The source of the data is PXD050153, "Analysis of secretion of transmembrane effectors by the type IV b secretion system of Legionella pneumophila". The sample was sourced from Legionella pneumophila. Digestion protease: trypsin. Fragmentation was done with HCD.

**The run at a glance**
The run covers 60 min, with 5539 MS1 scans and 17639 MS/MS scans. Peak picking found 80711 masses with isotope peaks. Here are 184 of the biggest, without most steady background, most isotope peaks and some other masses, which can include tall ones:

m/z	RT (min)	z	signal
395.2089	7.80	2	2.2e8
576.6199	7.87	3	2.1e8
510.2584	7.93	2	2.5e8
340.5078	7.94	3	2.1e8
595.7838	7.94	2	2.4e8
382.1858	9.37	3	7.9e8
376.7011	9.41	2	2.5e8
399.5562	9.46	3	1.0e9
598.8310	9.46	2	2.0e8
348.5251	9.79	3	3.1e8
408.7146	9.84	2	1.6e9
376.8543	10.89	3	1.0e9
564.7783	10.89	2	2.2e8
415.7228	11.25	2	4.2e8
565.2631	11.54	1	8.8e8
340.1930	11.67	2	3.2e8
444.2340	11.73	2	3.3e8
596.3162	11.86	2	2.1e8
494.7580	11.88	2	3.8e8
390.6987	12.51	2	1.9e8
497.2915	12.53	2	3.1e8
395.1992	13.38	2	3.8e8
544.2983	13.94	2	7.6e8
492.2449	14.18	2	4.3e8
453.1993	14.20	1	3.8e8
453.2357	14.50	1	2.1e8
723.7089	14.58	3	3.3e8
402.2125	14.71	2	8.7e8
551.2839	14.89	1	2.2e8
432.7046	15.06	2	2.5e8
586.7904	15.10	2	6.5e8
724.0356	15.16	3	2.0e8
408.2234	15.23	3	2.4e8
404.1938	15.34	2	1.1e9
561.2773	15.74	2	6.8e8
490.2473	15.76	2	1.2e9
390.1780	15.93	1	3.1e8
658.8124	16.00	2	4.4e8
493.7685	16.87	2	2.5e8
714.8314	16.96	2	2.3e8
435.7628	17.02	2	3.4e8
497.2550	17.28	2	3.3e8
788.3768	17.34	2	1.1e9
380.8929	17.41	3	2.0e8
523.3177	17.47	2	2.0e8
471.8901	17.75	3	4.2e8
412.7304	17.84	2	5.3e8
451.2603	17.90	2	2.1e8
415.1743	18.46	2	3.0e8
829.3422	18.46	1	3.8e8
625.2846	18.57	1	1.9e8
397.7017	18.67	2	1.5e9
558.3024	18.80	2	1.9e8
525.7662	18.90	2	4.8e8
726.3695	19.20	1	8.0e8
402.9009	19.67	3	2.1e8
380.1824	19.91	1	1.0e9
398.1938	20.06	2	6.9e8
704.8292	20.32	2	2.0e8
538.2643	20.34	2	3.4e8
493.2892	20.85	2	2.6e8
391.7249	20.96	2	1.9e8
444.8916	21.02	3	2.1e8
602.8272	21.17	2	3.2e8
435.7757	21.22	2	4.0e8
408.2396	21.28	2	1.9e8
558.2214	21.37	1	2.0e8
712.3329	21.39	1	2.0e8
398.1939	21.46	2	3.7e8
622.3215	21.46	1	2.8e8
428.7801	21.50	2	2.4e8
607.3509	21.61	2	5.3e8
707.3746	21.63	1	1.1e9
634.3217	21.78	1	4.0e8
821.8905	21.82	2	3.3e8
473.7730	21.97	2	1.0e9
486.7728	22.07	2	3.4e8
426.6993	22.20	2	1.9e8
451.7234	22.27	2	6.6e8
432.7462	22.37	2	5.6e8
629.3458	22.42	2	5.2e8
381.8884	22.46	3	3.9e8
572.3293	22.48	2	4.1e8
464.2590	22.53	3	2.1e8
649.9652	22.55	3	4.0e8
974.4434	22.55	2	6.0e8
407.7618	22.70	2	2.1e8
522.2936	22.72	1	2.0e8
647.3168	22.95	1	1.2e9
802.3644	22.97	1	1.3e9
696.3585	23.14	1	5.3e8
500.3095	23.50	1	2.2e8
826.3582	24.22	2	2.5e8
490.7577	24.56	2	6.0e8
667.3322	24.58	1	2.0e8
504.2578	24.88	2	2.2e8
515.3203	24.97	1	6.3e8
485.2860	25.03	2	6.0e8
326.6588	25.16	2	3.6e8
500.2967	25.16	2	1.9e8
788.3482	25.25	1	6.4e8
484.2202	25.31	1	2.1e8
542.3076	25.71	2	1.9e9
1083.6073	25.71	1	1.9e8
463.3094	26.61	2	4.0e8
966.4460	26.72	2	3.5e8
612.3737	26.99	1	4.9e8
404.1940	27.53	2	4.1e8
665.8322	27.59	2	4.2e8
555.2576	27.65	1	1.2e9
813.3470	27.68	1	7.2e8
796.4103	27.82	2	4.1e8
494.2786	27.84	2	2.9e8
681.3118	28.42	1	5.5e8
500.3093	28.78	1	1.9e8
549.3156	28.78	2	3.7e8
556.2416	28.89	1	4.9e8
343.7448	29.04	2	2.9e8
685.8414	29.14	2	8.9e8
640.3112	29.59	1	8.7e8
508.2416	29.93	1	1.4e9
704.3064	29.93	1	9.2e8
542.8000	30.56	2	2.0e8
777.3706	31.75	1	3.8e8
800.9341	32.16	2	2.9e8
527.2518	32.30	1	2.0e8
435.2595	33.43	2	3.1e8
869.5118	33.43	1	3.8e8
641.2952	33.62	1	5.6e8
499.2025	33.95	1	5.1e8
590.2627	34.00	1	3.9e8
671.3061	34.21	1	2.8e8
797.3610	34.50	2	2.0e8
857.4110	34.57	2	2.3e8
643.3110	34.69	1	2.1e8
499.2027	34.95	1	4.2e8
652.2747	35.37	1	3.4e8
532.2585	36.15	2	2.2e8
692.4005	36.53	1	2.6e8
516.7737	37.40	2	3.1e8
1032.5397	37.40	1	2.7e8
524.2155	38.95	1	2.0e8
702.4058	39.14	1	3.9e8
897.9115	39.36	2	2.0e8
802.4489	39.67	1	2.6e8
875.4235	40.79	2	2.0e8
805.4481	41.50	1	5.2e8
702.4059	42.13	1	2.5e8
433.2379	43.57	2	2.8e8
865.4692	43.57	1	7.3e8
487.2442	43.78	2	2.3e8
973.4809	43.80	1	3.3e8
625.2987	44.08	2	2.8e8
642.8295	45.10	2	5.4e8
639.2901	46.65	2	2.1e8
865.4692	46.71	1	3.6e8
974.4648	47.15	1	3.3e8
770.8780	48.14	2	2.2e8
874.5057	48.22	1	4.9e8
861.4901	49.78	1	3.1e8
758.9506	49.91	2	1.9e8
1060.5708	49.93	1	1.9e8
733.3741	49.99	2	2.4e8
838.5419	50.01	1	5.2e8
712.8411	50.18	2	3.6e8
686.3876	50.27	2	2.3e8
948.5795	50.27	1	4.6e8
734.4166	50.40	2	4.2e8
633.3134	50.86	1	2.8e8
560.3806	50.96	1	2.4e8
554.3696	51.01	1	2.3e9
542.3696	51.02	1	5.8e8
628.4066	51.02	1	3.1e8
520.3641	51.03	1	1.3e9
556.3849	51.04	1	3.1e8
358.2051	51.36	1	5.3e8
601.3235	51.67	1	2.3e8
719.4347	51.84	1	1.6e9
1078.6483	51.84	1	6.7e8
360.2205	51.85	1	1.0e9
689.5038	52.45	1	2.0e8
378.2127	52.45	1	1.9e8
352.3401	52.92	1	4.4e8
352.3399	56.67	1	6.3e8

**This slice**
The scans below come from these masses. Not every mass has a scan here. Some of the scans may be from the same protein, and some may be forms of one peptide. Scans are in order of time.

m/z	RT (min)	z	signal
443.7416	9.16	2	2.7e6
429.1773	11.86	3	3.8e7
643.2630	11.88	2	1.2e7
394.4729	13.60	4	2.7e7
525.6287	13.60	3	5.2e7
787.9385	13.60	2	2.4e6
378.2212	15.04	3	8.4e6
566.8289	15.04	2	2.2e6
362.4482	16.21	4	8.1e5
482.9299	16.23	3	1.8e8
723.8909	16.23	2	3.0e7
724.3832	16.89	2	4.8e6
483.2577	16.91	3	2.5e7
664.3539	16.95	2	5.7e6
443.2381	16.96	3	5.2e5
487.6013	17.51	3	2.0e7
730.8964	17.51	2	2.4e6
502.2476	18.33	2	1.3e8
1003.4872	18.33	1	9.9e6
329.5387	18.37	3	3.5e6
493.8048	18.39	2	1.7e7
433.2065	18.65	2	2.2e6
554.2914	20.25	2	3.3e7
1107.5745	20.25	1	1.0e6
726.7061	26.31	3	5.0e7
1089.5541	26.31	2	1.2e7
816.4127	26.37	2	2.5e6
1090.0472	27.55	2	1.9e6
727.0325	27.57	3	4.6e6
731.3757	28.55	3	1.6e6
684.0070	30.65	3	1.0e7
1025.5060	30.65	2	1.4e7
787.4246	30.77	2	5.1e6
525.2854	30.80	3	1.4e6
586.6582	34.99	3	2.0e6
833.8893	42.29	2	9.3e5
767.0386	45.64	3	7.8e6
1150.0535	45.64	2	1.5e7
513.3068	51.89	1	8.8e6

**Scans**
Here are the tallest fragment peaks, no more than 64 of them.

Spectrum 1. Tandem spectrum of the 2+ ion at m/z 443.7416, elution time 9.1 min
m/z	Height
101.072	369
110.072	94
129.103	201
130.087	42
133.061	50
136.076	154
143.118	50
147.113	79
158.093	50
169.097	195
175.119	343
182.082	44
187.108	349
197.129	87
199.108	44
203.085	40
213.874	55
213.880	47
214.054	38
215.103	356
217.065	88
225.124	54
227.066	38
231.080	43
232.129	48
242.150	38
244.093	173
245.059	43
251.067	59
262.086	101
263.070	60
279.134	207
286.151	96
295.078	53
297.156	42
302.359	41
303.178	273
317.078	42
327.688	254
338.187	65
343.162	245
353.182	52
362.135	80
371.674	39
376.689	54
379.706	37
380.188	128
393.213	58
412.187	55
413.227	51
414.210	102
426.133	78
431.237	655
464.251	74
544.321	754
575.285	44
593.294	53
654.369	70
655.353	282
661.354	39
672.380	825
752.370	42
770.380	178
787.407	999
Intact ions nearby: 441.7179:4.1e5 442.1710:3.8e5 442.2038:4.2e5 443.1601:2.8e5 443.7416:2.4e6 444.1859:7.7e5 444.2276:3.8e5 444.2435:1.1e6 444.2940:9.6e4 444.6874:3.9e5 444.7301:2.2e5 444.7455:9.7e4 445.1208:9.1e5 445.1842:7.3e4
Interpreted peaks:
y1	175.119
y2	303.178
y3	431.237
y4	544.321
y5	672.380
y6	787.407
b2	215.103
b3	343.162
y1-NH3	158.093
y2-NH3	286.151
y3-H2O	413.227
y3-NH3	414.210
y5-NH3	655.353
y6-NH3	770.380
a2	187.108
int QL	242.150
int DQ	244.093
Imm-Q	101.072
Best hit: VDQLQQR (firm)

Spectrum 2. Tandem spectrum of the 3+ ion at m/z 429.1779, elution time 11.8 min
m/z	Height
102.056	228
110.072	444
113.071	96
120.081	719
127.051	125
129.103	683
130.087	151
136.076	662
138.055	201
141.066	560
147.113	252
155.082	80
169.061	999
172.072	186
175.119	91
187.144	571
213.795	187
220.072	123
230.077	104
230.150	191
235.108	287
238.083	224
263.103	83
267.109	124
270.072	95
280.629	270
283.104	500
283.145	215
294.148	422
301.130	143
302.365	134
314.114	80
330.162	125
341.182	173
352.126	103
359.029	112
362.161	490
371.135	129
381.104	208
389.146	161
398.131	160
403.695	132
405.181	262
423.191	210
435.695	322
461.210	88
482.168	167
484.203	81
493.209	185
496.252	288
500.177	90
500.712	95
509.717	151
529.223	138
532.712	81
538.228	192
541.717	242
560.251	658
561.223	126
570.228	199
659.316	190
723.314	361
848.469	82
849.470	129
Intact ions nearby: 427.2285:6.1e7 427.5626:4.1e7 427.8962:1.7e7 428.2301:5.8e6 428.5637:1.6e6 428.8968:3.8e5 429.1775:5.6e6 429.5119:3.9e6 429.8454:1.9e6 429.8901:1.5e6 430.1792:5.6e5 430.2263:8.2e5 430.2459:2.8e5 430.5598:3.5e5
Interpreted peaks:
y1	147.113
y2	294.148
y3	423.191
y4	560.251
y4(2+)	280.629
y5	723.314
y5(2+)	362.161
y6(2+)	435.695
y7(2+)	493.209
y1-H2O	129.103
y1-NH3	130.087
y2-CH4SO	230.150
y3-H2O	405.181
y4-CH4SO	496.252
y5-CH4SO	659.316
y5-CH4SO(2+)	330.162
y6-CH4SO(2+)	403.695
y7-CH4SO(2+)	461.210
y7-H2O(2+)	484.203
y8-NH3(2+)	541.717
y9-NH3(2+)	570.228
b2-H2O	169.061
b3-H2O	283.104
b4-H2O	398.131
a1	102.056
int GN	172.072
int ND	230.077
int DF-CO	235.108
int DF	263.103
int HE	267.109
int YH	301.130
Imm-H	110.072
Imm-F	120.081
Imm-Y	136.076
Best hit: EGNDFYHEM(+15.99)K (firm)

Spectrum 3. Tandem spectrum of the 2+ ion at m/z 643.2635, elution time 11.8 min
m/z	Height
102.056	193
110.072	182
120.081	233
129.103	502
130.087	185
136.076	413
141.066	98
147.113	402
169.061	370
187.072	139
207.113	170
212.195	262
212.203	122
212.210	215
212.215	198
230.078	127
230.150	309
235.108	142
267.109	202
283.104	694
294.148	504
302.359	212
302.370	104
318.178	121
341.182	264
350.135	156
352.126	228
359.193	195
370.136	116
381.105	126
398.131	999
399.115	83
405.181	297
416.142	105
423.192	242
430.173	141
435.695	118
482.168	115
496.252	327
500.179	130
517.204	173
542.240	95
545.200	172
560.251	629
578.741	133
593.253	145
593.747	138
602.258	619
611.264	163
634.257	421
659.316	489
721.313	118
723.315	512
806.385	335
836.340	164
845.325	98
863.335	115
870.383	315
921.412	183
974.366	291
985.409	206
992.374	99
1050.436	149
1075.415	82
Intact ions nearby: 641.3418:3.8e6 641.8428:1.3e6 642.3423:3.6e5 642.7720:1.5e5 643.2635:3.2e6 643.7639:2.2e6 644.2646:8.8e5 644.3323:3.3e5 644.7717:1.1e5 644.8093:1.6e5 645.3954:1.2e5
The same neutral mass as scan 2, in a different charge state and at about the same time. The peaks in common include that scan's y1, y2, y3, y4, y5 and y6(2+).
Interpreted peaks:
y1	147.113
y2	294.148
y3	423.192
y4	560.251
y5	723.315
y6	870.383
y6(2+)	435.695
y7	985.409
y9(2+)	578.741
b2	187.072
b4	416.142
b7	863.335
b8	992.374
y1-H2O	129.103
y1-NH3	130.087
y2-CH4SO	230.150
y3-CH4SO	359.193
y3-H2O	405.181
y4-CH4SO	496.252
y4-H2O	542.240
y5-CH4SO	659.316
y6-CH4SO	806.385
y7-CH4SO	921.412
b2-H2O	169.061
b3-H2O	283.104
b4-H2O	398.131
b4-NH3	399.115
b5-H2O	545.200
b7-H2O	845.325
b8-H2O	974.366
b9-CH4SO	1075.415
a1	102.056
parent-CH4SO(2+)	611.264
parent-H2O(2+)	634.257
int ND	230.078
int HE	267.109
int YHE	430.173
Imm-H	110.072
Imm-F	120.081
Imm-Y	136.076
Best hit: EGNDFYHEM(+15.99)K (firm)

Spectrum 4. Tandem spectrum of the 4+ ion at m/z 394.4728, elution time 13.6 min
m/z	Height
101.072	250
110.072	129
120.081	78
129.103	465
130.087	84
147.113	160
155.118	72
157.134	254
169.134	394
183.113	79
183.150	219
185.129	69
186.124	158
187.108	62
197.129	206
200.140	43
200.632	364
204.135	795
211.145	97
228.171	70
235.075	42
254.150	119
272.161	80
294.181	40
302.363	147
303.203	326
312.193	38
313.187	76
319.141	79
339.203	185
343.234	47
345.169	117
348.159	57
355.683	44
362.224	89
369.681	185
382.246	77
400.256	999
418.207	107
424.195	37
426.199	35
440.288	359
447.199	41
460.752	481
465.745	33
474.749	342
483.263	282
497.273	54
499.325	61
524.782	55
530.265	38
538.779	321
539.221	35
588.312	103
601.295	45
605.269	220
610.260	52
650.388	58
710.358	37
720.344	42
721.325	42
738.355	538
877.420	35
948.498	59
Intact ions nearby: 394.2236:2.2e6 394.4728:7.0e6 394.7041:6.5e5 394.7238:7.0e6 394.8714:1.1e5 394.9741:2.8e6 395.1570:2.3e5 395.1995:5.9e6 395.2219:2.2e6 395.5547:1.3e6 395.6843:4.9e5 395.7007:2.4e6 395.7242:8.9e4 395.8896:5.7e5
Interpreted peaks:
y1	147.113
y2	204.135
y3	303.203
y4	400.256
y4(2+)	200.632
y5	499.325
b2	200.140
b6	601.295
b7	738.355
b7(2+)	369.681
b8(2+)	418.207
b9	948.498
b9(2+)	474.749
b10(2+)	538.779
b11(2+)	588.312
y1-H2O	129.103
y1-NH3	130.087
y2-H2O	186.124
y2-NH3	187.108
y4-H2O	382.246
y7-NH3(2+)	362.224
b2-NH3	183.113
b4-NH3	426.199
b7-H2O	720.344
b7-NH3	721.325
b9-H2O(2+)	465.745
b10-NH3(2+)	530.265
a7	710.358
int VP-CO	169.134
int PI-CO	183.150
int VP	197.129
int PI	211.145
int PVG	254.150
int PIQ	339.203
Imm-Q	101.072
Imm-H	110.072
Best hit: KAENTGHPIQVPVGK (firm)

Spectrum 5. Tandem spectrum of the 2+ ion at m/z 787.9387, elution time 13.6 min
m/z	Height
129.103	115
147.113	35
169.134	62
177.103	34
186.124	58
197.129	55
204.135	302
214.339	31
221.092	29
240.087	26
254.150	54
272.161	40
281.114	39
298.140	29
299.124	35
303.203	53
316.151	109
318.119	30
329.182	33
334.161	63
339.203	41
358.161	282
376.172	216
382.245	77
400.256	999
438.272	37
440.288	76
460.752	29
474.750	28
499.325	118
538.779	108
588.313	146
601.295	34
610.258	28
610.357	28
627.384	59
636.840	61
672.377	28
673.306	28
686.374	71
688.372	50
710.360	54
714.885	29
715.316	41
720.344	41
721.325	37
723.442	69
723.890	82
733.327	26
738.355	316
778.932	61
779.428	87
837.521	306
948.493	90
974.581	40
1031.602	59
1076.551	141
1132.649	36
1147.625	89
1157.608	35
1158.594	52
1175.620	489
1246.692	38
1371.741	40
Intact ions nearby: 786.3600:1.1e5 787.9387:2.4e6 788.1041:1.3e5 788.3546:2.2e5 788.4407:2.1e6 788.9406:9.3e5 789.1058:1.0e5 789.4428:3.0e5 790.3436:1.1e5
The same neutral mass as scan 4, in a different charge state and at about the same time. Recurring here: that scan's b9(2+), b10(2+), b11(2+), y1, y2, y3, y4 and y5.
Interpreted peaks:
y1	147.113
y2	204.135
y3	303.203
y4	400.256
y5	499.325
y6	627.384
y8	837.521
y9	974.581
y10	1031.602
y11	1132.649
y12	1246.692
y13(2+)	688.372
y14(2+)	723.890
b3	329.182
b6	601.295
b7	738.355
b9	948.493
b9(2+)	474.750
b10	1076.551
b10(2+)	538.779
b11	1175.620
b11(2+)	588.313
b12(2+)	636.840
b13	1371.741
b13(2+)	686.374
b14(2+)	714.885
y1-H2O	129.103
y2-H2O	186.124
y4-H2O	382.245
y6-NH3	610.357
y7-NH3	723.442
b7-H2O	720.344
b7-NH3	721.325
b11-H2O	1157.608
b11-NH3	1158.594
a7	710.360
a11	1147.625
parent-H2O(2+)	778.932
parent-NH3(2+)	779.428
int VP-CO	169.134
int VP	197.129
int PVG	254.150
int PIQ	339.203
int PIQV	438.272
Best hit: KAENTGHPIQVPVGK (firm)

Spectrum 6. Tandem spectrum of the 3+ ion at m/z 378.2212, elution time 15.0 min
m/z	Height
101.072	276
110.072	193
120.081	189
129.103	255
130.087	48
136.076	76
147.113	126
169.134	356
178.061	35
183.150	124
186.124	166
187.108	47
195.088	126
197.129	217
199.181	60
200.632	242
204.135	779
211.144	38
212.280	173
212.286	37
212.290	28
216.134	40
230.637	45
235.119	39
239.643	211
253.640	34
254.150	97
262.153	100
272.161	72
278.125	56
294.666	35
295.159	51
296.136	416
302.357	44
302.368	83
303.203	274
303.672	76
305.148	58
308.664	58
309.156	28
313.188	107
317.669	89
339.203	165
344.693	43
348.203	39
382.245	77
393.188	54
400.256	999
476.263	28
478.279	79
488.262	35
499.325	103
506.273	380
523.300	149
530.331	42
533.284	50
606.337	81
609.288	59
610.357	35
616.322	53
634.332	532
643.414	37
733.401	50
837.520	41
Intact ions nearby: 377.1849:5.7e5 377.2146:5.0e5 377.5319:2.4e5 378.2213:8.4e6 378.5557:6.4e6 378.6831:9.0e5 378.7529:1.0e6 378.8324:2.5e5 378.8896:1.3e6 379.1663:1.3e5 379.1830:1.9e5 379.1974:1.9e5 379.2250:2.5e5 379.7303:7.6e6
Compared with scan 4, the neutral mass is about 442.22 Da lighter. Recurring here: that scan's y1, y2, y3, y4, y4(2+) and y5. Moved by the same mass, divided by the ion's charge: scan 4's b7 to 296.136 (b3 here), b9 to 506.273 (b5 here), b9(2+) to 253.640 (b5(2+) here), b10(2+) to 317.669 (b6(2+) here).
Interpreted peaks:
y1	147.113
y2	204.135
y3	303.203
y4	400.256
y4(2+)	200.632
y5	499.325
y8	837.520
b3	296.136
b4	393.188
b5	506.273
b5(2+)	253.640
b6	634.332
b6(2+)	317.669
b7	733.401
y1-H2O	129.103
y1-NH3	130.087
y2-H2O	186.124
y2-NH3	187.108
y4-H2O	382.245
y6-NH3	610.357
b3-H2O	278.125
b5-H2O	488.262
b6-H2O	616.322
b6-H2O(2+)	308.664
b6-NH3(2+)	309.156
a5	478.279
a6	606.337
int VP-CO	169.134
int PI-CO	183.150
int GH	195.088
int VP	197.129
int PI	211.144
int HP	235.119
int PVG	254.150
int PIQ	339.203
int HPI	348.203
int HPIQ	476.263
Imm-Q	101.072
Imm-H	110.072
Best hit: TGHPIQVPVGK (firm)

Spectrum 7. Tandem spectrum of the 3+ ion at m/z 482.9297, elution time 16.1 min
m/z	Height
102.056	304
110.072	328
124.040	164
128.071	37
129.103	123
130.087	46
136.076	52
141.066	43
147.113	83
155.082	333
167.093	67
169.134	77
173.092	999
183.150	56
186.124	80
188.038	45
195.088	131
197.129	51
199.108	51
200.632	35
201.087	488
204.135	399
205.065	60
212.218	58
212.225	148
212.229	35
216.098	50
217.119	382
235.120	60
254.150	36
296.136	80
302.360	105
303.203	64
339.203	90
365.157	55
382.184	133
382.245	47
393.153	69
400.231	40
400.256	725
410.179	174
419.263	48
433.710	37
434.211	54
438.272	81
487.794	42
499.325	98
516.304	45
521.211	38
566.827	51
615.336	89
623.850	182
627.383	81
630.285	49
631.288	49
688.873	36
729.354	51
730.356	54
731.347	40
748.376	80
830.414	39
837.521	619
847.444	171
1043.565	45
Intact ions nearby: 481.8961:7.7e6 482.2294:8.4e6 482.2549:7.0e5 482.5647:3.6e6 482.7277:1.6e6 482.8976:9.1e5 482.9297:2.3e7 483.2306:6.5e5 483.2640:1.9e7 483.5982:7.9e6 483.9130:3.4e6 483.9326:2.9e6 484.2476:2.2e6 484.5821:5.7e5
Compared with scan 4, the neutral mass is about 128.09 Da lighter. Shared peaks include that scan's y1, y2, y3, y4, y4(2+) and y5.
Interpreted peaks:
y1	147.113
y2	204.135
y3	303.203
y4	400.256
y4(2+)	200.632
y5	499.325
y6	627.383
y8	837.521
y8(2+)	419.263
y9(2+)	487.794
y10(2+)	516.304
y11(2+)	566.827
y12(2+)	623.850
b2	201.087
y1-H2O	129.103
y1-NH3	130.087
y2-H2O	186.124
y4-H2O	382.245
y12-NH3(2+)	615.336
a2	173.092
int GH-CO	167.093
int VP-CO	169.134
int GH	195.088
int VP	197.129
int NT	216.098
int HP	235.120
int PVG	254.150
int TGH	296.136
int PIQ	339.203
int NTGH	410.179
int PIQV	438.272
Imm-E	102.056
Imm-H	110.072
Best hit: AENTGHPIQVPVGK (firm)

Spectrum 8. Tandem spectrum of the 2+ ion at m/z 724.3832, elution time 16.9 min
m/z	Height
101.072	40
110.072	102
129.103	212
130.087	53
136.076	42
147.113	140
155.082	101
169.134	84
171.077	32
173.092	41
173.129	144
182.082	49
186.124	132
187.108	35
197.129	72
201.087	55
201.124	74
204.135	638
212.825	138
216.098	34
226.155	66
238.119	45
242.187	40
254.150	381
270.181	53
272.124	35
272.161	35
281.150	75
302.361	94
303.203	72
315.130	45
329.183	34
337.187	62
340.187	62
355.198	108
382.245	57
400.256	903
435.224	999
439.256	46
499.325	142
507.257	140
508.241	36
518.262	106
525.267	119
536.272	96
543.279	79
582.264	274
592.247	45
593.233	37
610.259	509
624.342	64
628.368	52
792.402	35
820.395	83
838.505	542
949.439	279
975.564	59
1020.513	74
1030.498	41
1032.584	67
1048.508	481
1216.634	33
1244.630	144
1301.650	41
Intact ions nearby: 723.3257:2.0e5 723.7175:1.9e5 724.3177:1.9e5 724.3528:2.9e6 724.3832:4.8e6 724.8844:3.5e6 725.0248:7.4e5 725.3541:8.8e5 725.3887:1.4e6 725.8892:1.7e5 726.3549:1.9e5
Against scan 7, the neutral mass is about 0.98 Da heavier. The peaks in common include that scan's b2, y1, y2, y3, y4 and y5. Moved by the same mass, divided by the ion's charge: that scan's y6 to 628.368, y8 to 838.505, y12(2+) to 624.342.
Interpreted peaks:
y1	147.113
y2	204.135
y3	303.203
y4	400.256
y5	499.325
y6	628.368
y8	838.505
y9	975.564
y10	1032.584
y12(2+)	624.342
b2	201.087
b3	315.130
b6	610.259
b8	820.395
b9	949.439
b10	1048.508
b12	1244.630
b13	1301.650
y1-H2O	129.103
y1-NH3	130.087
y2-H2O	186.124
y2-NH3	187.108
y4-H2O	382.245
b6-H2O	592.247
b6-NH3	593.233
b10-H2O	1030.498
a2	173.092
a6	582.264
a8	792.402
a10	1020.513
a12	1216.634
int VP-CO	169.134
int VP	197.129
int NT	216.098
int PVG	254.150
int PIQ(+0.98)	340.187
int PIQ(+0.98)V	439.256
Imm-H	110.072
Best hit: AENTGHPIQ(+0.98)VPVGK (firm)

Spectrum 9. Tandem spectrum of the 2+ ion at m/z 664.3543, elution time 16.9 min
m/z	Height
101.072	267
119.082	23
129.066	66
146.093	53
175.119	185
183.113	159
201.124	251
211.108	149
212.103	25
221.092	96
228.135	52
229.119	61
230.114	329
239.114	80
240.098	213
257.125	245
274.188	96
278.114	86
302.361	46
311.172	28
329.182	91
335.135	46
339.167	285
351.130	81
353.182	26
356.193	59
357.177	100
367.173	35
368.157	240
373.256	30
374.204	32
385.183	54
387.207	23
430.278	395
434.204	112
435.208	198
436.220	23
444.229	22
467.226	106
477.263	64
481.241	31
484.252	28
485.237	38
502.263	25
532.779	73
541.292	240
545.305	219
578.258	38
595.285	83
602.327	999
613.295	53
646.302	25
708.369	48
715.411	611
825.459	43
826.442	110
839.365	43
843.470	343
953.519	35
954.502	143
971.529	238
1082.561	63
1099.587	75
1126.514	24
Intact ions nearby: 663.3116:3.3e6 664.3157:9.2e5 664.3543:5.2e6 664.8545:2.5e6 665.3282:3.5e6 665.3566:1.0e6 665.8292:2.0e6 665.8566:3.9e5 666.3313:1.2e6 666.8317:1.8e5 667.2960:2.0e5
Interpreted peaks:
y1	175.119
y2	274.188
y3	373.256
y4	430.278
y5	545.305
y6	602.327
y7	715.411
y8	843.470
y9	971.529
y10	1099.587
b2	229.119
b3	357.177
b4	485.237
b5	613.295
y8-H2O	825.459
y8-NH3	826.442
y9-H2O	953.519
y9-NH3	954.502
y9-H2O(2+)	477.263
y10-NH3	1082.561
y10-H2O(2+)	541.292
b2-H2O	211.108
b3-H2O	339.167
b4-H2O	467.226
b5-H2O	595.285
b6-H2O	708.369
a2	201.124
a3	329.182
int VQ	228.135
int QQ	257.125
int VQQ	356.193
int QQQ	385.183
int VQQQ	484.252
Imm-Q	101.072
Best hit: EVQQQLGDGVVR (firm)

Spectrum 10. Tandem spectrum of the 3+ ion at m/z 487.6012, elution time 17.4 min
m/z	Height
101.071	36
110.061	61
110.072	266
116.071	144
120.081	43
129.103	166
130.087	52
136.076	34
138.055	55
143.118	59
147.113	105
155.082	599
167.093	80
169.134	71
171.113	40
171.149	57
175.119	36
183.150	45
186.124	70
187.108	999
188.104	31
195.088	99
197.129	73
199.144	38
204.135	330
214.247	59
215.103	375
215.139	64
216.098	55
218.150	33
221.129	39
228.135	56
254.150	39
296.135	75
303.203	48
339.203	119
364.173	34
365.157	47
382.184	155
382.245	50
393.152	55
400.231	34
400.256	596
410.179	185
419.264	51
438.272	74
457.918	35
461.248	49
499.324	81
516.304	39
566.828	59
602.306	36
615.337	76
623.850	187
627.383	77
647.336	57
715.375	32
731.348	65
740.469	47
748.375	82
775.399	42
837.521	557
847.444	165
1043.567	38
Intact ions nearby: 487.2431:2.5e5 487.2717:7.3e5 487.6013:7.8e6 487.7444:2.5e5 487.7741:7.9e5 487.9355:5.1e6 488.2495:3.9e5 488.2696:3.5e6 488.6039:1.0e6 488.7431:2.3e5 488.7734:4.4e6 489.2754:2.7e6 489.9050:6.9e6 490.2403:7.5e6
Against scan 7, the neutral mass is about 14.01 Da heavier. The peaks in common include scan 7's y4, y5, y6, y8, y8(2+), y10(2+), y11(2+) and y12(2+). Shifted by that mass: scan 7's b2 to 215.103.
Interpreted peaks:
y1	147.113
y2	204.135
y3	303.203
y4	400.256
y5	499.324
y6	627.383
y7	740.469
y8	837.521
y8(2+)	419.264
y10(2+)	516.304
y11(2+)	566.828
y12(2+)	623.850
b2	215.103
y1-H2O	129.103
y1-NH3	130.087
y2-H2O	186.124
y4-H2O	382.245
y12-NH3(2+)	615.337
a2	187.108
int GH-CO	167.093
int VP-CO	169.134
int NT-CO	188.104
int GH	195.088
int VP	197.129
int NT	216.098
int QV	228.135
int PVG	254.150
int TGH	296.135
int PIQ	339.203
int NTGH	410.179
int PIQV	438.272
Imm-Q	101.071
Imm-H	110.072
Best hit: AE(+14.02)NTGHPIQVPVGK (good)

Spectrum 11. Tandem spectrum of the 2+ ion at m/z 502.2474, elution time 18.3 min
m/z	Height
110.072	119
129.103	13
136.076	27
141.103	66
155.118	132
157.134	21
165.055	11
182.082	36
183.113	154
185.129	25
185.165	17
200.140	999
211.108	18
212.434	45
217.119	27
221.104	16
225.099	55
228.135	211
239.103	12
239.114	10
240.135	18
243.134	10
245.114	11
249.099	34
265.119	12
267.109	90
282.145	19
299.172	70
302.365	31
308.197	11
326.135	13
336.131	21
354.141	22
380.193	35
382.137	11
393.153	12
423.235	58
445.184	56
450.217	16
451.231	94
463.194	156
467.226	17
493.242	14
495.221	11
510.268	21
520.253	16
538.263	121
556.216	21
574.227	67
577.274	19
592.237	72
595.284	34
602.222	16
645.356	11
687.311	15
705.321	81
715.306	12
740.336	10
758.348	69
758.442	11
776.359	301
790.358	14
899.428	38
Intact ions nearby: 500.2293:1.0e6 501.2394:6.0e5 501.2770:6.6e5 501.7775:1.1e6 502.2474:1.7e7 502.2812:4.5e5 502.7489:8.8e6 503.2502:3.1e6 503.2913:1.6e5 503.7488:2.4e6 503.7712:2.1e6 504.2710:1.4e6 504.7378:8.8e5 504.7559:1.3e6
Interpreted peaks:
y1	182.082
y2	239.103
y3	326.135
y4	463.194
y5	592.237
y6	705.321
y7	776.359
b2	228.135
b3	299.172
y4-H2O	445.184
y5-H2O	574.227
y6-H2O	687.311
y7-H2O	758.348
b2-NH3	211.108
b3-NH3	282.145
a2	200.140
parent-H2O(2+)	493.242
int IA-CO	157.134
int IA	185.129
int HS	225.099
int EH-CO	239.114
int IE	243.134
int EH-H2O	249.099
int EH	267.109
int EHS-H2O	336.131
int EHS	354.141
int IEH	380.193
int AIEH	451.231
int IEHS	467.226
Imm-H	110.072
Imm-Y	136.076
Best hit: NIAIEHSGY (firm)

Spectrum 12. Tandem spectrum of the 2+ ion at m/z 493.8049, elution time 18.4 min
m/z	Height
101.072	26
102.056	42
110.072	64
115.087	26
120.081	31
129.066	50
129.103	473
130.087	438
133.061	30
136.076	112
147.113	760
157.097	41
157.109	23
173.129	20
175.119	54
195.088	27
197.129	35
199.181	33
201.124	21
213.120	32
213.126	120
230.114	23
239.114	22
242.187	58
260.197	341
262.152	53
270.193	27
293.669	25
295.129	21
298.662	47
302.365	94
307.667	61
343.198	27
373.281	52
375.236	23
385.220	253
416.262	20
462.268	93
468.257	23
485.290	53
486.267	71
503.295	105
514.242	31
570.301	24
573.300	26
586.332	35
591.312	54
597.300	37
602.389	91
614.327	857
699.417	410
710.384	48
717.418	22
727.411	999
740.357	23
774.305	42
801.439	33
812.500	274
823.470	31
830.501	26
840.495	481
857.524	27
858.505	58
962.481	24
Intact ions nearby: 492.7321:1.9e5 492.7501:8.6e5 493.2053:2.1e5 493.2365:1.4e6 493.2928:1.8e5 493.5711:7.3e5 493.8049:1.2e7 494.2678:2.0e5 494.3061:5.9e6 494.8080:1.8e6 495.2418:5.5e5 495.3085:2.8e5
Interpreted peaks:
y1	147.113
y2	260.197
y3	373.281
y6	717.418
y7	830.501
b2	270.193
b4	486.267
b5	614.327
b5(2+)	307.667
b6	727.411
b7	840.495
y1-H2O	129.103
y1-NH3	130.087
y2-H2O	242.187
b4-H2O	468.257
b5-NH3	597.300
b5-H2O(2+)	298.662
b6-NH3	710.384
b7-NH3	823.470
a5	586.332
a6	699.417
a7	812.500
parent-NH3(2+)	485.290
Imm-Q	101.072
Imm-E	102.056
Best hit: RIESQILK (firm)

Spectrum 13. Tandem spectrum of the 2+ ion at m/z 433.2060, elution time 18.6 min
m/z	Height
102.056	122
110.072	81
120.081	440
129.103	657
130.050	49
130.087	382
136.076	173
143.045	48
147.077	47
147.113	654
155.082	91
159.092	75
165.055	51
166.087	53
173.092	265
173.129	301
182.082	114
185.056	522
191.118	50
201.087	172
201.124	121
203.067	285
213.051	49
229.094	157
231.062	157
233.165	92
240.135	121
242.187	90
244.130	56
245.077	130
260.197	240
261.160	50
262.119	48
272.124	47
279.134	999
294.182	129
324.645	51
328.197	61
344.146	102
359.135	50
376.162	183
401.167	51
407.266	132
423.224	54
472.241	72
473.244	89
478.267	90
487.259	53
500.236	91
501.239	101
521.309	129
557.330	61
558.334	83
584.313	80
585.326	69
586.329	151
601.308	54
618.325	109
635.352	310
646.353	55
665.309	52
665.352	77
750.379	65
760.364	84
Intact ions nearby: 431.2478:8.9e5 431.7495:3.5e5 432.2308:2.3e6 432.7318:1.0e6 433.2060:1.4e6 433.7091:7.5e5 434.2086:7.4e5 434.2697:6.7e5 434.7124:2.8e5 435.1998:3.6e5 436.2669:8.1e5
Interpreted peaks:
y1	147.113
y2	260.197
y3	407.266
y4	521.309
y4(2+)	261.160
y5	635.352
y6	750.379
b2	231.062
y1-H2O	129.103
y1-NH3	130.087
y2-H2O	242.187
y5-NH3	618.325
b2-H2O	213.051
a2	203.067
int NNF	376.162
Imm-F	120.081
Best hit: DDNNFLK (firm)

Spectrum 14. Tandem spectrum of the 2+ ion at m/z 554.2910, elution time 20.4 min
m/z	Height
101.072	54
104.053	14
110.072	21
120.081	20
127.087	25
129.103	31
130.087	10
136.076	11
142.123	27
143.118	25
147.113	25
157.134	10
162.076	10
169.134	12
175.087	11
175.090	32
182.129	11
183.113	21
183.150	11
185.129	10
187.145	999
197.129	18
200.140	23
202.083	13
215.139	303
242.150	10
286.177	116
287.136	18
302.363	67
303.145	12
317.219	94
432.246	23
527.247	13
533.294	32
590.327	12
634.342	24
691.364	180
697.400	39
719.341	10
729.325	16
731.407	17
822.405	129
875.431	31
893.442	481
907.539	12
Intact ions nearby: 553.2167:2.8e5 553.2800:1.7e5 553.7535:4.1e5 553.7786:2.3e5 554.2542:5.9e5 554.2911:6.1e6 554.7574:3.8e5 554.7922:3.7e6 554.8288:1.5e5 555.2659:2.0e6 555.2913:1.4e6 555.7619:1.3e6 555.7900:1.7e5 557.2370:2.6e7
Interpreted peaks:
y1	147.113
y3	317.219
y4	432.246
y5	533.294
y6	634.342
y7	691.364
y8	822.405
y9	893.442
b2	215.139
b3	286.177
y1-H2O	129.103
y1-NH3	130.087
y9-H2O	875.431
b2-H2O	197.129
a2	187.145
int IA-CO	157.134
int IA	185.129
Imm-M	104.053
Best hit: TIAMGTTDGLK (firm)

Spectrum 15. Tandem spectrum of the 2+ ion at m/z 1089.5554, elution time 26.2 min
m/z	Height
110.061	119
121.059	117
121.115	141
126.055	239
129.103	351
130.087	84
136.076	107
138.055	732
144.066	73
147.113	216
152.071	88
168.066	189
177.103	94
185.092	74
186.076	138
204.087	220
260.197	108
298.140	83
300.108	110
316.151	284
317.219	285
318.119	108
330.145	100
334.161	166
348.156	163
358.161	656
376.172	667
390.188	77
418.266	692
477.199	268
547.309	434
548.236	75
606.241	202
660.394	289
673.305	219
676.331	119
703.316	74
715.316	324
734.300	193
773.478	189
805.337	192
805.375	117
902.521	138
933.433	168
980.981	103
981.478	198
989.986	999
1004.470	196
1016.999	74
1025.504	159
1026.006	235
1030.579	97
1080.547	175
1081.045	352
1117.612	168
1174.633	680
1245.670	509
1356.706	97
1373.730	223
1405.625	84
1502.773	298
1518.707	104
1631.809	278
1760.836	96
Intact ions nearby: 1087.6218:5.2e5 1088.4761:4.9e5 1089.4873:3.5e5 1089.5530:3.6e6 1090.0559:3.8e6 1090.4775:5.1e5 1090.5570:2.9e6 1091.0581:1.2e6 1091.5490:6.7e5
Interpreted peaks:
y1	147.113
y2	260.197
y3	317.219
y4	418.266
y5	547.309
y6	660.394
y7	773.478
y8	902.521
y9	1030.579
y10	1117.612
y11	1174.633
y12	1245.670
y13	1373.730
y14	1502.773
y18(2+)	989.986
y19(2+)	1025.504
b6	676.331
b7	805.375
b8	933.433
b9	1004.470
b13	1405.625
b13(2+)	703.316
b14	1518.707
b16	1760.836
y1-H2O	129.103
y1-NH3	130.087
y13-NH3	1356.706
y18-H2O(2+)	980.981
y18-NH3(2+)	981.478
y19-NH3(2+)	1016.999
parent-H2O(2+)	1080.547
parent-NH3(2+)	1081.045
int PS	185.092
int PSY-H2O	330.145
int PSY	348.156
int PSYE	477.199
int PSYEE	606.241
int PSYEEQ	734.300
Imm-Y	136.076
y19(2+) M+1	1026.006
Best hit: KAPSYEEQAGSQELLETGIK (firm)

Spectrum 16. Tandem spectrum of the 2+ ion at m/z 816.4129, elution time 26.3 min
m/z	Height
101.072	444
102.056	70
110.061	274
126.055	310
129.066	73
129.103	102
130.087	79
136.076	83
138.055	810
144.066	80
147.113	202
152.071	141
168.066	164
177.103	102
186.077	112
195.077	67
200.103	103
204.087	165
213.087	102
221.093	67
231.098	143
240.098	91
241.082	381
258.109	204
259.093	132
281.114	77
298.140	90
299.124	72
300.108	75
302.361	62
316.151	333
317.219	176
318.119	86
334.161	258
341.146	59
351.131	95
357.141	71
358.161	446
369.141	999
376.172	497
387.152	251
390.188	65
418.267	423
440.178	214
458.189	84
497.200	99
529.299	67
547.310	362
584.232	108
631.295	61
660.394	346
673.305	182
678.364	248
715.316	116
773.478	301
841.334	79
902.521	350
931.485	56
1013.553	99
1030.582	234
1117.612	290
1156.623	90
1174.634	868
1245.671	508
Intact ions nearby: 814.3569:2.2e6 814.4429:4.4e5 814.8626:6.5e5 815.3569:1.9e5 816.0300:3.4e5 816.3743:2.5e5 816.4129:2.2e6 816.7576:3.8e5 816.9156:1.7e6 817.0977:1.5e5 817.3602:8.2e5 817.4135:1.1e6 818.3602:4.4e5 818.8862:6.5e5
Compared with scan 15, the neutral mass is about 546.28 Da lighter. Recurring here: that scan's y5, y6, y7, y8, y9, y10, y11 and y12. Shifted by that mass: that scan's b7 to 259.093 (b2 here), b8 to 387.152 (b3 here), b9 to 458.189 (b4 here).
Interpreted peaks:
y1	147.113
y3	317.219
y4	418.267
y5	547.310
y6	660.394
y7	773.478
y8	902.521
y9	1030.582
y10	1117.612
y11	1174.634
y12	1245.671
b2	259.093
b3	387.152
b4	458.189
y1-H2O	129.103
y1-NH3	130.087
y5-H2O	529.299
y9-NH3	1013.553
y11-H2O	1156.623
y13-H2O(2+)	678.364
b2-H2O	241.082
b3-H2O	369.141
b4-H2O	440.178
b5-H2O	497.200
b6-H2O	584.232
b8-H2O	841.334
a1	102.056
a2	231.098
int AG	129.066
int QA	200.103
int EQ-H2O	240.098
int EQ	258.109
Imm-Q	101.072
Best hit: EEQAGSQELLETGIK (firm)

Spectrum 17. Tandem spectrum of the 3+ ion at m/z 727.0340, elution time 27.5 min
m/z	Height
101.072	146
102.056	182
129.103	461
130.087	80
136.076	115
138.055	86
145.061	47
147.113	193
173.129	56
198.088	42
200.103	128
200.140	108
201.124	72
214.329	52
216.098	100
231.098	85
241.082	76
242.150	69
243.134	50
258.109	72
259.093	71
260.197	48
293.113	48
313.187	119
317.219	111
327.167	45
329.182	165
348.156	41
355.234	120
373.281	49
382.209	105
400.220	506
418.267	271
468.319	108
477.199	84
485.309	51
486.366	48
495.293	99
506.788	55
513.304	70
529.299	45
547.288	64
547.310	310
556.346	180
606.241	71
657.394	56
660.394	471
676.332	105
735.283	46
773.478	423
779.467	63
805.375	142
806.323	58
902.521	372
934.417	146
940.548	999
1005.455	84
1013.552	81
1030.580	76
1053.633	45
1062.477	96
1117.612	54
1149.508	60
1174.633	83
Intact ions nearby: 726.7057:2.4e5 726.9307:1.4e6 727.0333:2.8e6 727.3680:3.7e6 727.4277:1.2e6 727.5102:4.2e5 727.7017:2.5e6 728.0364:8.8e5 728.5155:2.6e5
Compared with scan 15, this peptide measures about 0.98 Da heavier. The peaks in common include that scan's y4, y5, y6, y7, y8, y9, y10 and y11. Shifted by that mass: scan 15's b8 to 934.417, b9 to 1005.455.
Interpreted peaks:
y1	147.113
y2	260.197
y3	317.219
y4	418.267
y5	547.310
y6	660.394
y7	773.478
y8	902.521
y9	1030.580
y10	1117.612
y11	1174.633
b2	200.140
b5	547.288
b6	676.332
b7	805.375
b8	934.417
b9	1005.455
b10	1062.477
b11	1149.508
y1-H2O	129.103
y1-NH3	130.087
y4-NH3(2+)	201.124
y5-H2O	529.299
y9-NH3	1013.552
y9-H2O(2+)	506.788
int GS	145.061
int SQ-H2O	198.088
int SQ	216.098
int ET	231.098
int EE-H2O	241.082
int EL	243.134
int QE	258.109
int EE	259.093
int YE	293.113
int PSY	348.156
int PSYE	477.199
int PSYEE	606.241
int PSYEEQ(+0.98)	735.283
Imm-Q	101.072
Imm-E	102.056
Imm-Y	136.076
Best hit: KAPSYEEQ(+0.98)AGSQELLETGIK (firm)

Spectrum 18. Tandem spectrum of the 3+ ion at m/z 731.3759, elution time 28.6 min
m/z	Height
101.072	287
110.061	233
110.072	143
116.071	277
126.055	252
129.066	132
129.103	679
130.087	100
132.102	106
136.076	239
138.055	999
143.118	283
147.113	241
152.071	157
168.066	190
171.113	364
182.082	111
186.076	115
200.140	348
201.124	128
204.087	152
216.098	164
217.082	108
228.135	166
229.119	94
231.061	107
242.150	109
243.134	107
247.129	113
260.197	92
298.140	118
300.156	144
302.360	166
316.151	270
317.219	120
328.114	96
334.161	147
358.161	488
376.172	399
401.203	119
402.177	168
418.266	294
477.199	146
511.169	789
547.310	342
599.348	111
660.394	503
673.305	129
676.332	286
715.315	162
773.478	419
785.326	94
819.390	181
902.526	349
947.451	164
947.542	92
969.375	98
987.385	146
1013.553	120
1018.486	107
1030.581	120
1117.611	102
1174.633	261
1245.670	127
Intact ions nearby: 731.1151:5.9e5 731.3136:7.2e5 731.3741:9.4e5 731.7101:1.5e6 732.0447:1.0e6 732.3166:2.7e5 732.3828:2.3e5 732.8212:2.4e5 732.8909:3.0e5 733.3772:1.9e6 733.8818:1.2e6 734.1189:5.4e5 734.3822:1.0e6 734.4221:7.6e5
Relative to scan 15, the neutral mass is about 14.01 Da heavier. The peaks in common include scan 15's y5, y6, y7, y8, y9, y10, y11 and y12. Shifted by that mass: scan 15's b7 to 819.390, b8 to 947.451, b9 to 1018.486.
Interpreted peaks:
y1	147.113
y2	260.197
y3	317.219
y4	418.266
y5	547.310
y6	660.394
y7	773.478
y8	902.526
y9	1030.581
y10	1117.611
y11	1174.633
y12	1245.670
b2	200.140
b6	676.332
b7	819.390
b8	947.451
b9	1018.486
y1-H2O	129.103
y1-NH3	130.087
y4-NH3(2+)	201.124
y9-NH3	1013.553
int AGS	216.098
int LETG	401.203
int PSYE	477.199
Imm-Q	101.072
Imm-Y	136.076
Best hit: KAPSYEE(+14.02)QAGSQELLETGIK (good)

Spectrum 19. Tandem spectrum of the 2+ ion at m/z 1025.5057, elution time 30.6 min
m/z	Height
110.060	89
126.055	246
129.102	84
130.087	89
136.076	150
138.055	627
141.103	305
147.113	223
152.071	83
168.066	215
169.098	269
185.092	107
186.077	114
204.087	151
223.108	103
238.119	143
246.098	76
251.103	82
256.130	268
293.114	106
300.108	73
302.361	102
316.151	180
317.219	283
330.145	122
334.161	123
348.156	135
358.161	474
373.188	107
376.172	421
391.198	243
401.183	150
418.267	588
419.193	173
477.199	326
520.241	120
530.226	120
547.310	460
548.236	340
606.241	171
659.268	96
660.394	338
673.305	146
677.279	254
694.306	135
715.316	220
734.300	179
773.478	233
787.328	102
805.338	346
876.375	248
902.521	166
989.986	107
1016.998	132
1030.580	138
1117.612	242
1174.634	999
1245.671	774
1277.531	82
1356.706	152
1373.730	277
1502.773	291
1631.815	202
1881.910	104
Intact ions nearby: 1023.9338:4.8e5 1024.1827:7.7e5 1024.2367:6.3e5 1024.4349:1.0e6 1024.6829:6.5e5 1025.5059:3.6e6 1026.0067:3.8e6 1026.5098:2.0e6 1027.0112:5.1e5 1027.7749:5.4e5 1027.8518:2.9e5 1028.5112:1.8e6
Relative to scan 15, the neutral mass is about 128.10 Da lighter. Recurring here: scan 15's y8, y9, y10, y11, y12, y13, y14 and y18(2+). Shifted by that mass: scan 15's b6 to 548.236 (b5 here), b7 to 677.279 (b6 here), b8 to 805.338 (b7 here), b9 to 876.375 (b8 here), b13 to 1277.531 (b12 here).
Interpreted peaks:
y1	147.113
y3	317.219
y4	418.267
y5	547.310
y6	660.394
y7	773.478
y8	902.521
y9	1030.580
y10	1117.612
y11	1174.634
y12	1245.671
y13	1373.730
y14	1502.773
y15	1631.815
y17	1881.910
y18(2+)	989.986
b2	169.098
b3	256.130
b4	419.193
b5	548.236
b6	677.279
b7	805.338
b8	876.375
b12	1277.531
y1-H2O	129.102
y1-NH3	130.087
y13-NH3	1356.706
b3-H2O	238.119
b4-H2O	401.183
b5-H2O	530.226
b6-H2O	659.268
b7-H2O	787.328
a2	141.103
a4	391.198
a5	520.241
parent-NH3(2+)	1016.998
int PS	185.092
int SY-CO	223.108
int SY	251.103
int YE	293.114
int PSY-H2O	330.145
int PSY	348.156
int PSYE	477.199
int PSYEE	606.241
int PSYEEQ	734.300
Imm-Y	136.076
Best hit: APSYEEQAGSQELLETGIK (firm)

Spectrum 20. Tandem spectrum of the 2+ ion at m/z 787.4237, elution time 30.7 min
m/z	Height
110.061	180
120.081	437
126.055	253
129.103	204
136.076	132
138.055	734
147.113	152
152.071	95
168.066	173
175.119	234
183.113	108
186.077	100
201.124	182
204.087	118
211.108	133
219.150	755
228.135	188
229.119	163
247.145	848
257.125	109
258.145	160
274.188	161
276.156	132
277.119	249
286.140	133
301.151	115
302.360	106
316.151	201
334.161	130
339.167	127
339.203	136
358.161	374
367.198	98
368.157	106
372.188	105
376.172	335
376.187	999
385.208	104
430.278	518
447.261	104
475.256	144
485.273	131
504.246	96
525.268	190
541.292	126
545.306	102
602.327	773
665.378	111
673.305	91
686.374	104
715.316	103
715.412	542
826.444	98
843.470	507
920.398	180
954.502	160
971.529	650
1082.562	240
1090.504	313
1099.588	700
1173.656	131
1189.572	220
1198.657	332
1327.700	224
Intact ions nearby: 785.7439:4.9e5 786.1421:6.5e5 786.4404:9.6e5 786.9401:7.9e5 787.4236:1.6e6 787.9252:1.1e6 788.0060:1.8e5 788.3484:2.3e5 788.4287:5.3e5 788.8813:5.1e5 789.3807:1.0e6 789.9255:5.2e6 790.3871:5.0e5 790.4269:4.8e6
Compared with scan 9, the neutral mass is about 246.14 Da heavier. Recurring here: that scan's y2, y4, y5, y6, y7, y8, y9 and y10. Moved by the same mass: that scan's b2 to 475.256 (b4 here).
Interpreted peaks:
y1	175.119
y2	274.188
y4	430.278
y5	545.306
y6	602.327
y7	715.412
y8	843.470
y9	971.529
y10	1099.588
y11	1198.657
y12	1327.700
b2	247.145
b3	376.187
b4	475.256
y8-NH3	826.444
y10-NH3	1082.562
y10-H2O(2+)	541.292
b8-H2O	954.502
a2	219.150
a4	447.261
int EV-CO	201.124
int EV-H2O	211.108
int VQ	228.135
int EV	229.119
int QQ	257.125
int FE	277.119
int LGD	286.140
int FEVQ	504.246
Imm-F	120.081
Best hit: VFEVQQQLGDGVVR (firm)

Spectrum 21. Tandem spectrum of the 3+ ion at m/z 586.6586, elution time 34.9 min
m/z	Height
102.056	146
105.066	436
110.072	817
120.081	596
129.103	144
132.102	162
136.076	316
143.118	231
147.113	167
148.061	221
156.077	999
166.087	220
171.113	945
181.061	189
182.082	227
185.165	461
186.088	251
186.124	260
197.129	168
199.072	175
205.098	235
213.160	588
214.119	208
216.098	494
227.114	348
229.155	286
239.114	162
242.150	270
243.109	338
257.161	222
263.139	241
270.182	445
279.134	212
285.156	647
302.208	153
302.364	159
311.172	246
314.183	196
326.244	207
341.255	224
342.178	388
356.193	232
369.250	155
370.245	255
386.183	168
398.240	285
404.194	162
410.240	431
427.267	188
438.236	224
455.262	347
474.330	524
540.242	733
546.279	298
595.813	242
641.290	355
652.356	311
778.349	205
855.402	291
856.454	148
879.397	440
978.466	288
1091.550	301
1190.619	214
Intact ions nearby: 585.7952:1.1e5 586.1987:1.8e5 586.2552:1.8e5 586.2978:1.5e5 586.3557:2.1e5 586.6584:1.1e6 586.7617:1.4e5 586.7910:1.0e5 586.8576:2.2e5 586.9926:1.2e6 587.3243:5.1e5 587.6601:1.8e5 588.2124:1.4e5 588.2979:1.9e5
Interpreted peaks:
y1	156.077
y2	227.114
y5	540.242
y6	641.290
y7	778.349
y8	879.397
y9	978.466
y10	1091.550
y10(2+)	546.279
y11	1190.619
y11(2+)	595.813
y12(2+)	652.356
b2	171.113
b3	242.150
b4	356.193
b5	455.262
b5-NH3	438.236
a2	143.118
a5	427.267
int GAN	243.109
int ANV	285.156
int IVL	326.244
int GANV	342.178
int ANVI	398.240
Imm-E	102.056
Imm-H	110.072
Best hit: LGANVIVLVTHTPSEAH (firm)

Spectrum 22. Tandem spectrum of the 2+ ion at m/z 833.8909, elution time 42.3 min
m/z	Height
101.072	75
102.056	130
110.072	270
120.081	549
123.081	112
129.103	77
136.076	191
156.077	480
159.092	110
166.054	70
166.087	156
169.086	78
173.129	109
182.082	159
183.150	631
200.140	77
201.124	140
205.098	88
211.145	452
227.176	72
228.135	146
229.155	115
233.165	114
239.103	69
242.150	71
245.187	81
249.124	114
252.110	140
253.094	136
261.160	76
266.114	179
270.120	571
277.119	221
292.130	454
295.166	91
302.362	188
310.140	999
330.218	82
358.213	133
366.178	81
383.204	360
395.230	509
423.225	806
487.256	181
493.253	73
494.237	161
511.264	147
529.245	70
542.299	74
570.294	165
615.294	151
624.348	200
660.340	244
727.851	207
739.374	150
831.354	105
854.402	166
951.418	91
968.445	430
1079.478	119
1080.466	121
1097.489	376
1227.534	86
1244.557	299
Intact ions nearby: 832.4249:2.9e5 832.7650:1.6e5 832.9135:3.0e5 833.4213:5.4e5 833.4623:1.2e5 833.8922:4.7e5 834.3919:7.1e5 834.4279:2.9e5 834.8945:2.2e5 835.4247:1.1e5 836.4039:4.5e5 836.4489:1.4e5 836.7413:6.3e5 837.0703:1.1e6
Interpreted peaks:
y1	156.077
y2	270.120
y3	383.204
y4	511.264
y5	624.348
y6	739.374
y7	854.402
y8	968.445
y9	1097.489
y10	1244.557
y12(2+)	727.851
b3	310.140
b4	423.225
b5	570.294
y2-H2O	252.110
y2-NH3	253.094
y3-NH3	366.178
y4-H2O	493.253
y4-NH3	494.237
y8-NH3	951.418
y9-H2O	1079.478
y9-NH3	1080.466
y10-NH3	1227.534
b3-H2O	292.130
a4	395.230
a5	542.299
int PL-CO	183.150
int IN-CO	200.140
int PL	211.145
int IN	228.135
int LF-CO	233.165
int LQ	242.150
int FE-CO	249.124
int LF	261.160
int FE	277.119
int PLF	358.213
int PLFE	487.256
Imm-Q	101.072
Imm-E	102.056
Imm-H	110.072
Imm-F	120.081
Best hit: (-17.03)-QTPLFENDDLQINH (firm)

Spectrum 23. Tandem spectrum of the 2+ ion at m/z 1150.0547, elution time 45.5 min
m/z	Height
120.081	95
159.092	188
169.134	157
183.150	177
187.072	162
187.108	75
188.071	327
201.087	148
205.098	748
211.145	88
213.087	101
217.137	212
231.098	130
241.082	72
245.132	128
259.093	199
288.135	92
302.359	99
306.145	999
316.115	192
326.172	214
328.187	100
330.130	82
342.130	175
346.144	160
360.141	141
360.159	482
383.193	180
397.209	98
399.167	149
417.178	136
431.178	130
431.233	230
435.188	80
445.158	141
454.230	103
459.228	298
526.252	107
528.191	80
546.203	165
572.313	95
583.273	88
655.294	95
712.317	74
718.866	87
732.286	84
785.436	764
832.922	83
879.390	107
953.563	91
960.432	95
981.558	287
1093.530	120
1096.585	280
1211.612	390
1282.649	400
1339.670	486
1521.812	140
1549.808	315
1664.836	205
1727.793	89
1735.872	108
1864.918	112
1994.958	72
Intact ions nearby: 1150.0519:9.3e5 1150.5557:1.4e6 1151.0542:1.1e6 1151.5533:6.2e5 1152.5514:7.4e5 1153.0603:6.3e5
Interpreted peaks:
y1	205.098
y2	306.145
y3	435.188
y8	960.432
y16	1727.793
b2	245.132
b3	360.159
b4	459.228
b5	572.313
b7	785.436
b9	981.558
b10	1096.585
b11	1211.612
b12	1282.649
b13	1339.670
b14(2+)	718.866
b15	1549.808
b16	1664.836
b16(2+)	832.922
b17	1735.872
b18	1864.918
y2-H2O	288.135
y3-H2O	417.178
y6-H2O	732.286
a2	217.137
a4	431.233
a9	953.563
a15	1521.812
int PI-CO	183.150
int DA	187.072
int AE	201.087
int PI	211.145
int ET-H2O	213.087
int ET	231.098
int EE-H2O	241.082
int EE	259.093
int DAE	316.115
int PID	326.172
int DVL	328.187
int VDD	330.130
int EET-H2O	342.130
int MDV	346.144
int EET	360.141
int GPID	383.193
int PIDA	397.209
int AEET	431.178
int DAEE	445.158
int PIDAE	526.252
int PIDAEE	655.294
Imm-W	159.092
Best hit: IMDVLGRPVDDAGPIDAEETW (firm)

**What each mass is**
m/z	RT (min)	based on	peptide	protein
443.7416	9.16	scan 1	VDQLQQR	plpA
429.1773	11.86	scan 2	EGNDFYHEM(+15.99)K	atpD
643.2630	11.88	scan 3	EGNDFYHEM(+15.99)K	atpD
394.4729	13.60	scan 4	KAENTGHPIQVPVGK	atpD
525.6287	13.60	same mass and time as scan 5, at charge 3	KAENTGHPIQVPVGK	atpD
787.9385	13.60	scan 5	KAENTGHPIQVPVGK	atpD
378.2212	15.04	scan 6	TGHPIQVPVGK	atpD
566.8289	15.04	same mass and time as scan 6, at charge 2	TGHPIQVPVGK	atpD
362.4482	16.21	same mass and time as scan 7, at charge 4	AENTGHPIQVPVGK	atpD
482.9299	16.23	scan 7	AENTGHPIQVPVGK	atpD
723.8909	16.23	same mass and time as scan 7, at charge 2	AENTGHPIQVPVGK	atpD
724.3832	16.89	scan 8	AENTGHPIQ(+0.98)VPVGK	atpD
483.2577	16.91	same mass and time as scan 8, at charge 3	AENTGHPIQ(+0.98)VPVGK	atpD
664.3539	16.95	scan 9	EVQQQLGDGVVR	atpD
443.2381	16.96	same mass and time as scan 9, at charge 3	EVQQQLGDGVVR	atpD
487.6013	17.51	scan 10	AE(+14.02)NTGHPIQVPVGK	atpD
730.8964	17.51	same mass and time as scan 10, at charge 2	AE(+14.02)NTGHPIQVPVGK	atpD
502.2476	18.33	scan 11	NIAIEHSGY	atpD
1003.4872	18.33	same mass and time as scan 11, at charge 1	NIAIEHSGY	atpD
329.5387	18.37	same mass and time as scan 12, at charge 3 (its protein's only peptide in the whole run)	RIESQILK	Uncharacterized protein (A0AAN5PIY3) (rests on one peptide)
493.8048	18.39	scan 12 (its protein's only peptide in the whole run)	RIESQILK	Uncharacterized protein (A0AAN5PIY3) (rests on one peptide)
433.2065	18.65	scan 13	DDNNFLK	plpA
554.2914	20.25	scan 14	TIAMGTTDGLK	atpD
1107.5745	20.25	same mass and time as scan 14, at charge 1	TIAMGTTDGLK	atpD
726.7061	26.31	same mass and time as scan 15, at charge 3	KAPSYEEQAGSQELLETGIK	atpD
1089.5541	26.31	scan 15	KAPSYEEQAGSQELLETGIK	atpD
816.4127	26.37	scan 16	EEQAGSQELLETGIK	atpD
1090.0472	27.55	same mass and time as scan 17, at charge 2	KAPSYEEQ(+0.98)AGSQELLETGIK	atpD
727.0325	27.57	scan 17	KAPSYEEQ(+0.98)AGSQELLETGIK	atpD
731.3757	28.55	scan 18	KAPSYEE(+14.02)QAGSQELLETGIK	atpD
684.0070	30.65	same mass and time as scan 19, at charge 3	APSYEEQAGSQELLETGIK	atpD
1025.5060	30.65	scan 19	APSYEEQAGSQELLETGIK	atpD
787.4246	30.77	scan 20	VFEVQQQLGDGVVR	atpD
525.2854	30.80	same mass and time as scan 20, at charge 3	VFEVQQQLGDGVVR	atpD
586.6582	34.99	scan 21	LGANVIVLVTHTPSEAH	plpA
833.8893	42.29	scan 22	(-17.03)-QTPLFENDDLQINH	plpA
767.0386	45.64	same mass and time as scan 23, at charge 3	IMDVLGRPVDDAGPIDAEETW	atpD
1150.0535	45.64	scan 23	IMDVLGRPVDDAGPIDAEETW	atpD
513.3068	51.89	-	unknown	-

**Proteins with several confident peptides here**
- Scans 1, 13, 21 and 22: 4 peptides of Putative lipoprotein (plpA, Q8RNQ4). These scans cover residues 72-78, 84-100, 130-136 and 142-155 of its 155 residues.
- Scans 2, 3, 4, 5, 6, 7, 8, 9, 10, 11, 14, 15, 16, 17, 18, 19, 20 and 23: 12 peptides of ATP synthase subunit beta (atpD, Q5ZRA1). These scans cover residues 38-62, 66-80, 86-106, 111-130, 164-172 and 184-193 of its 458 residues.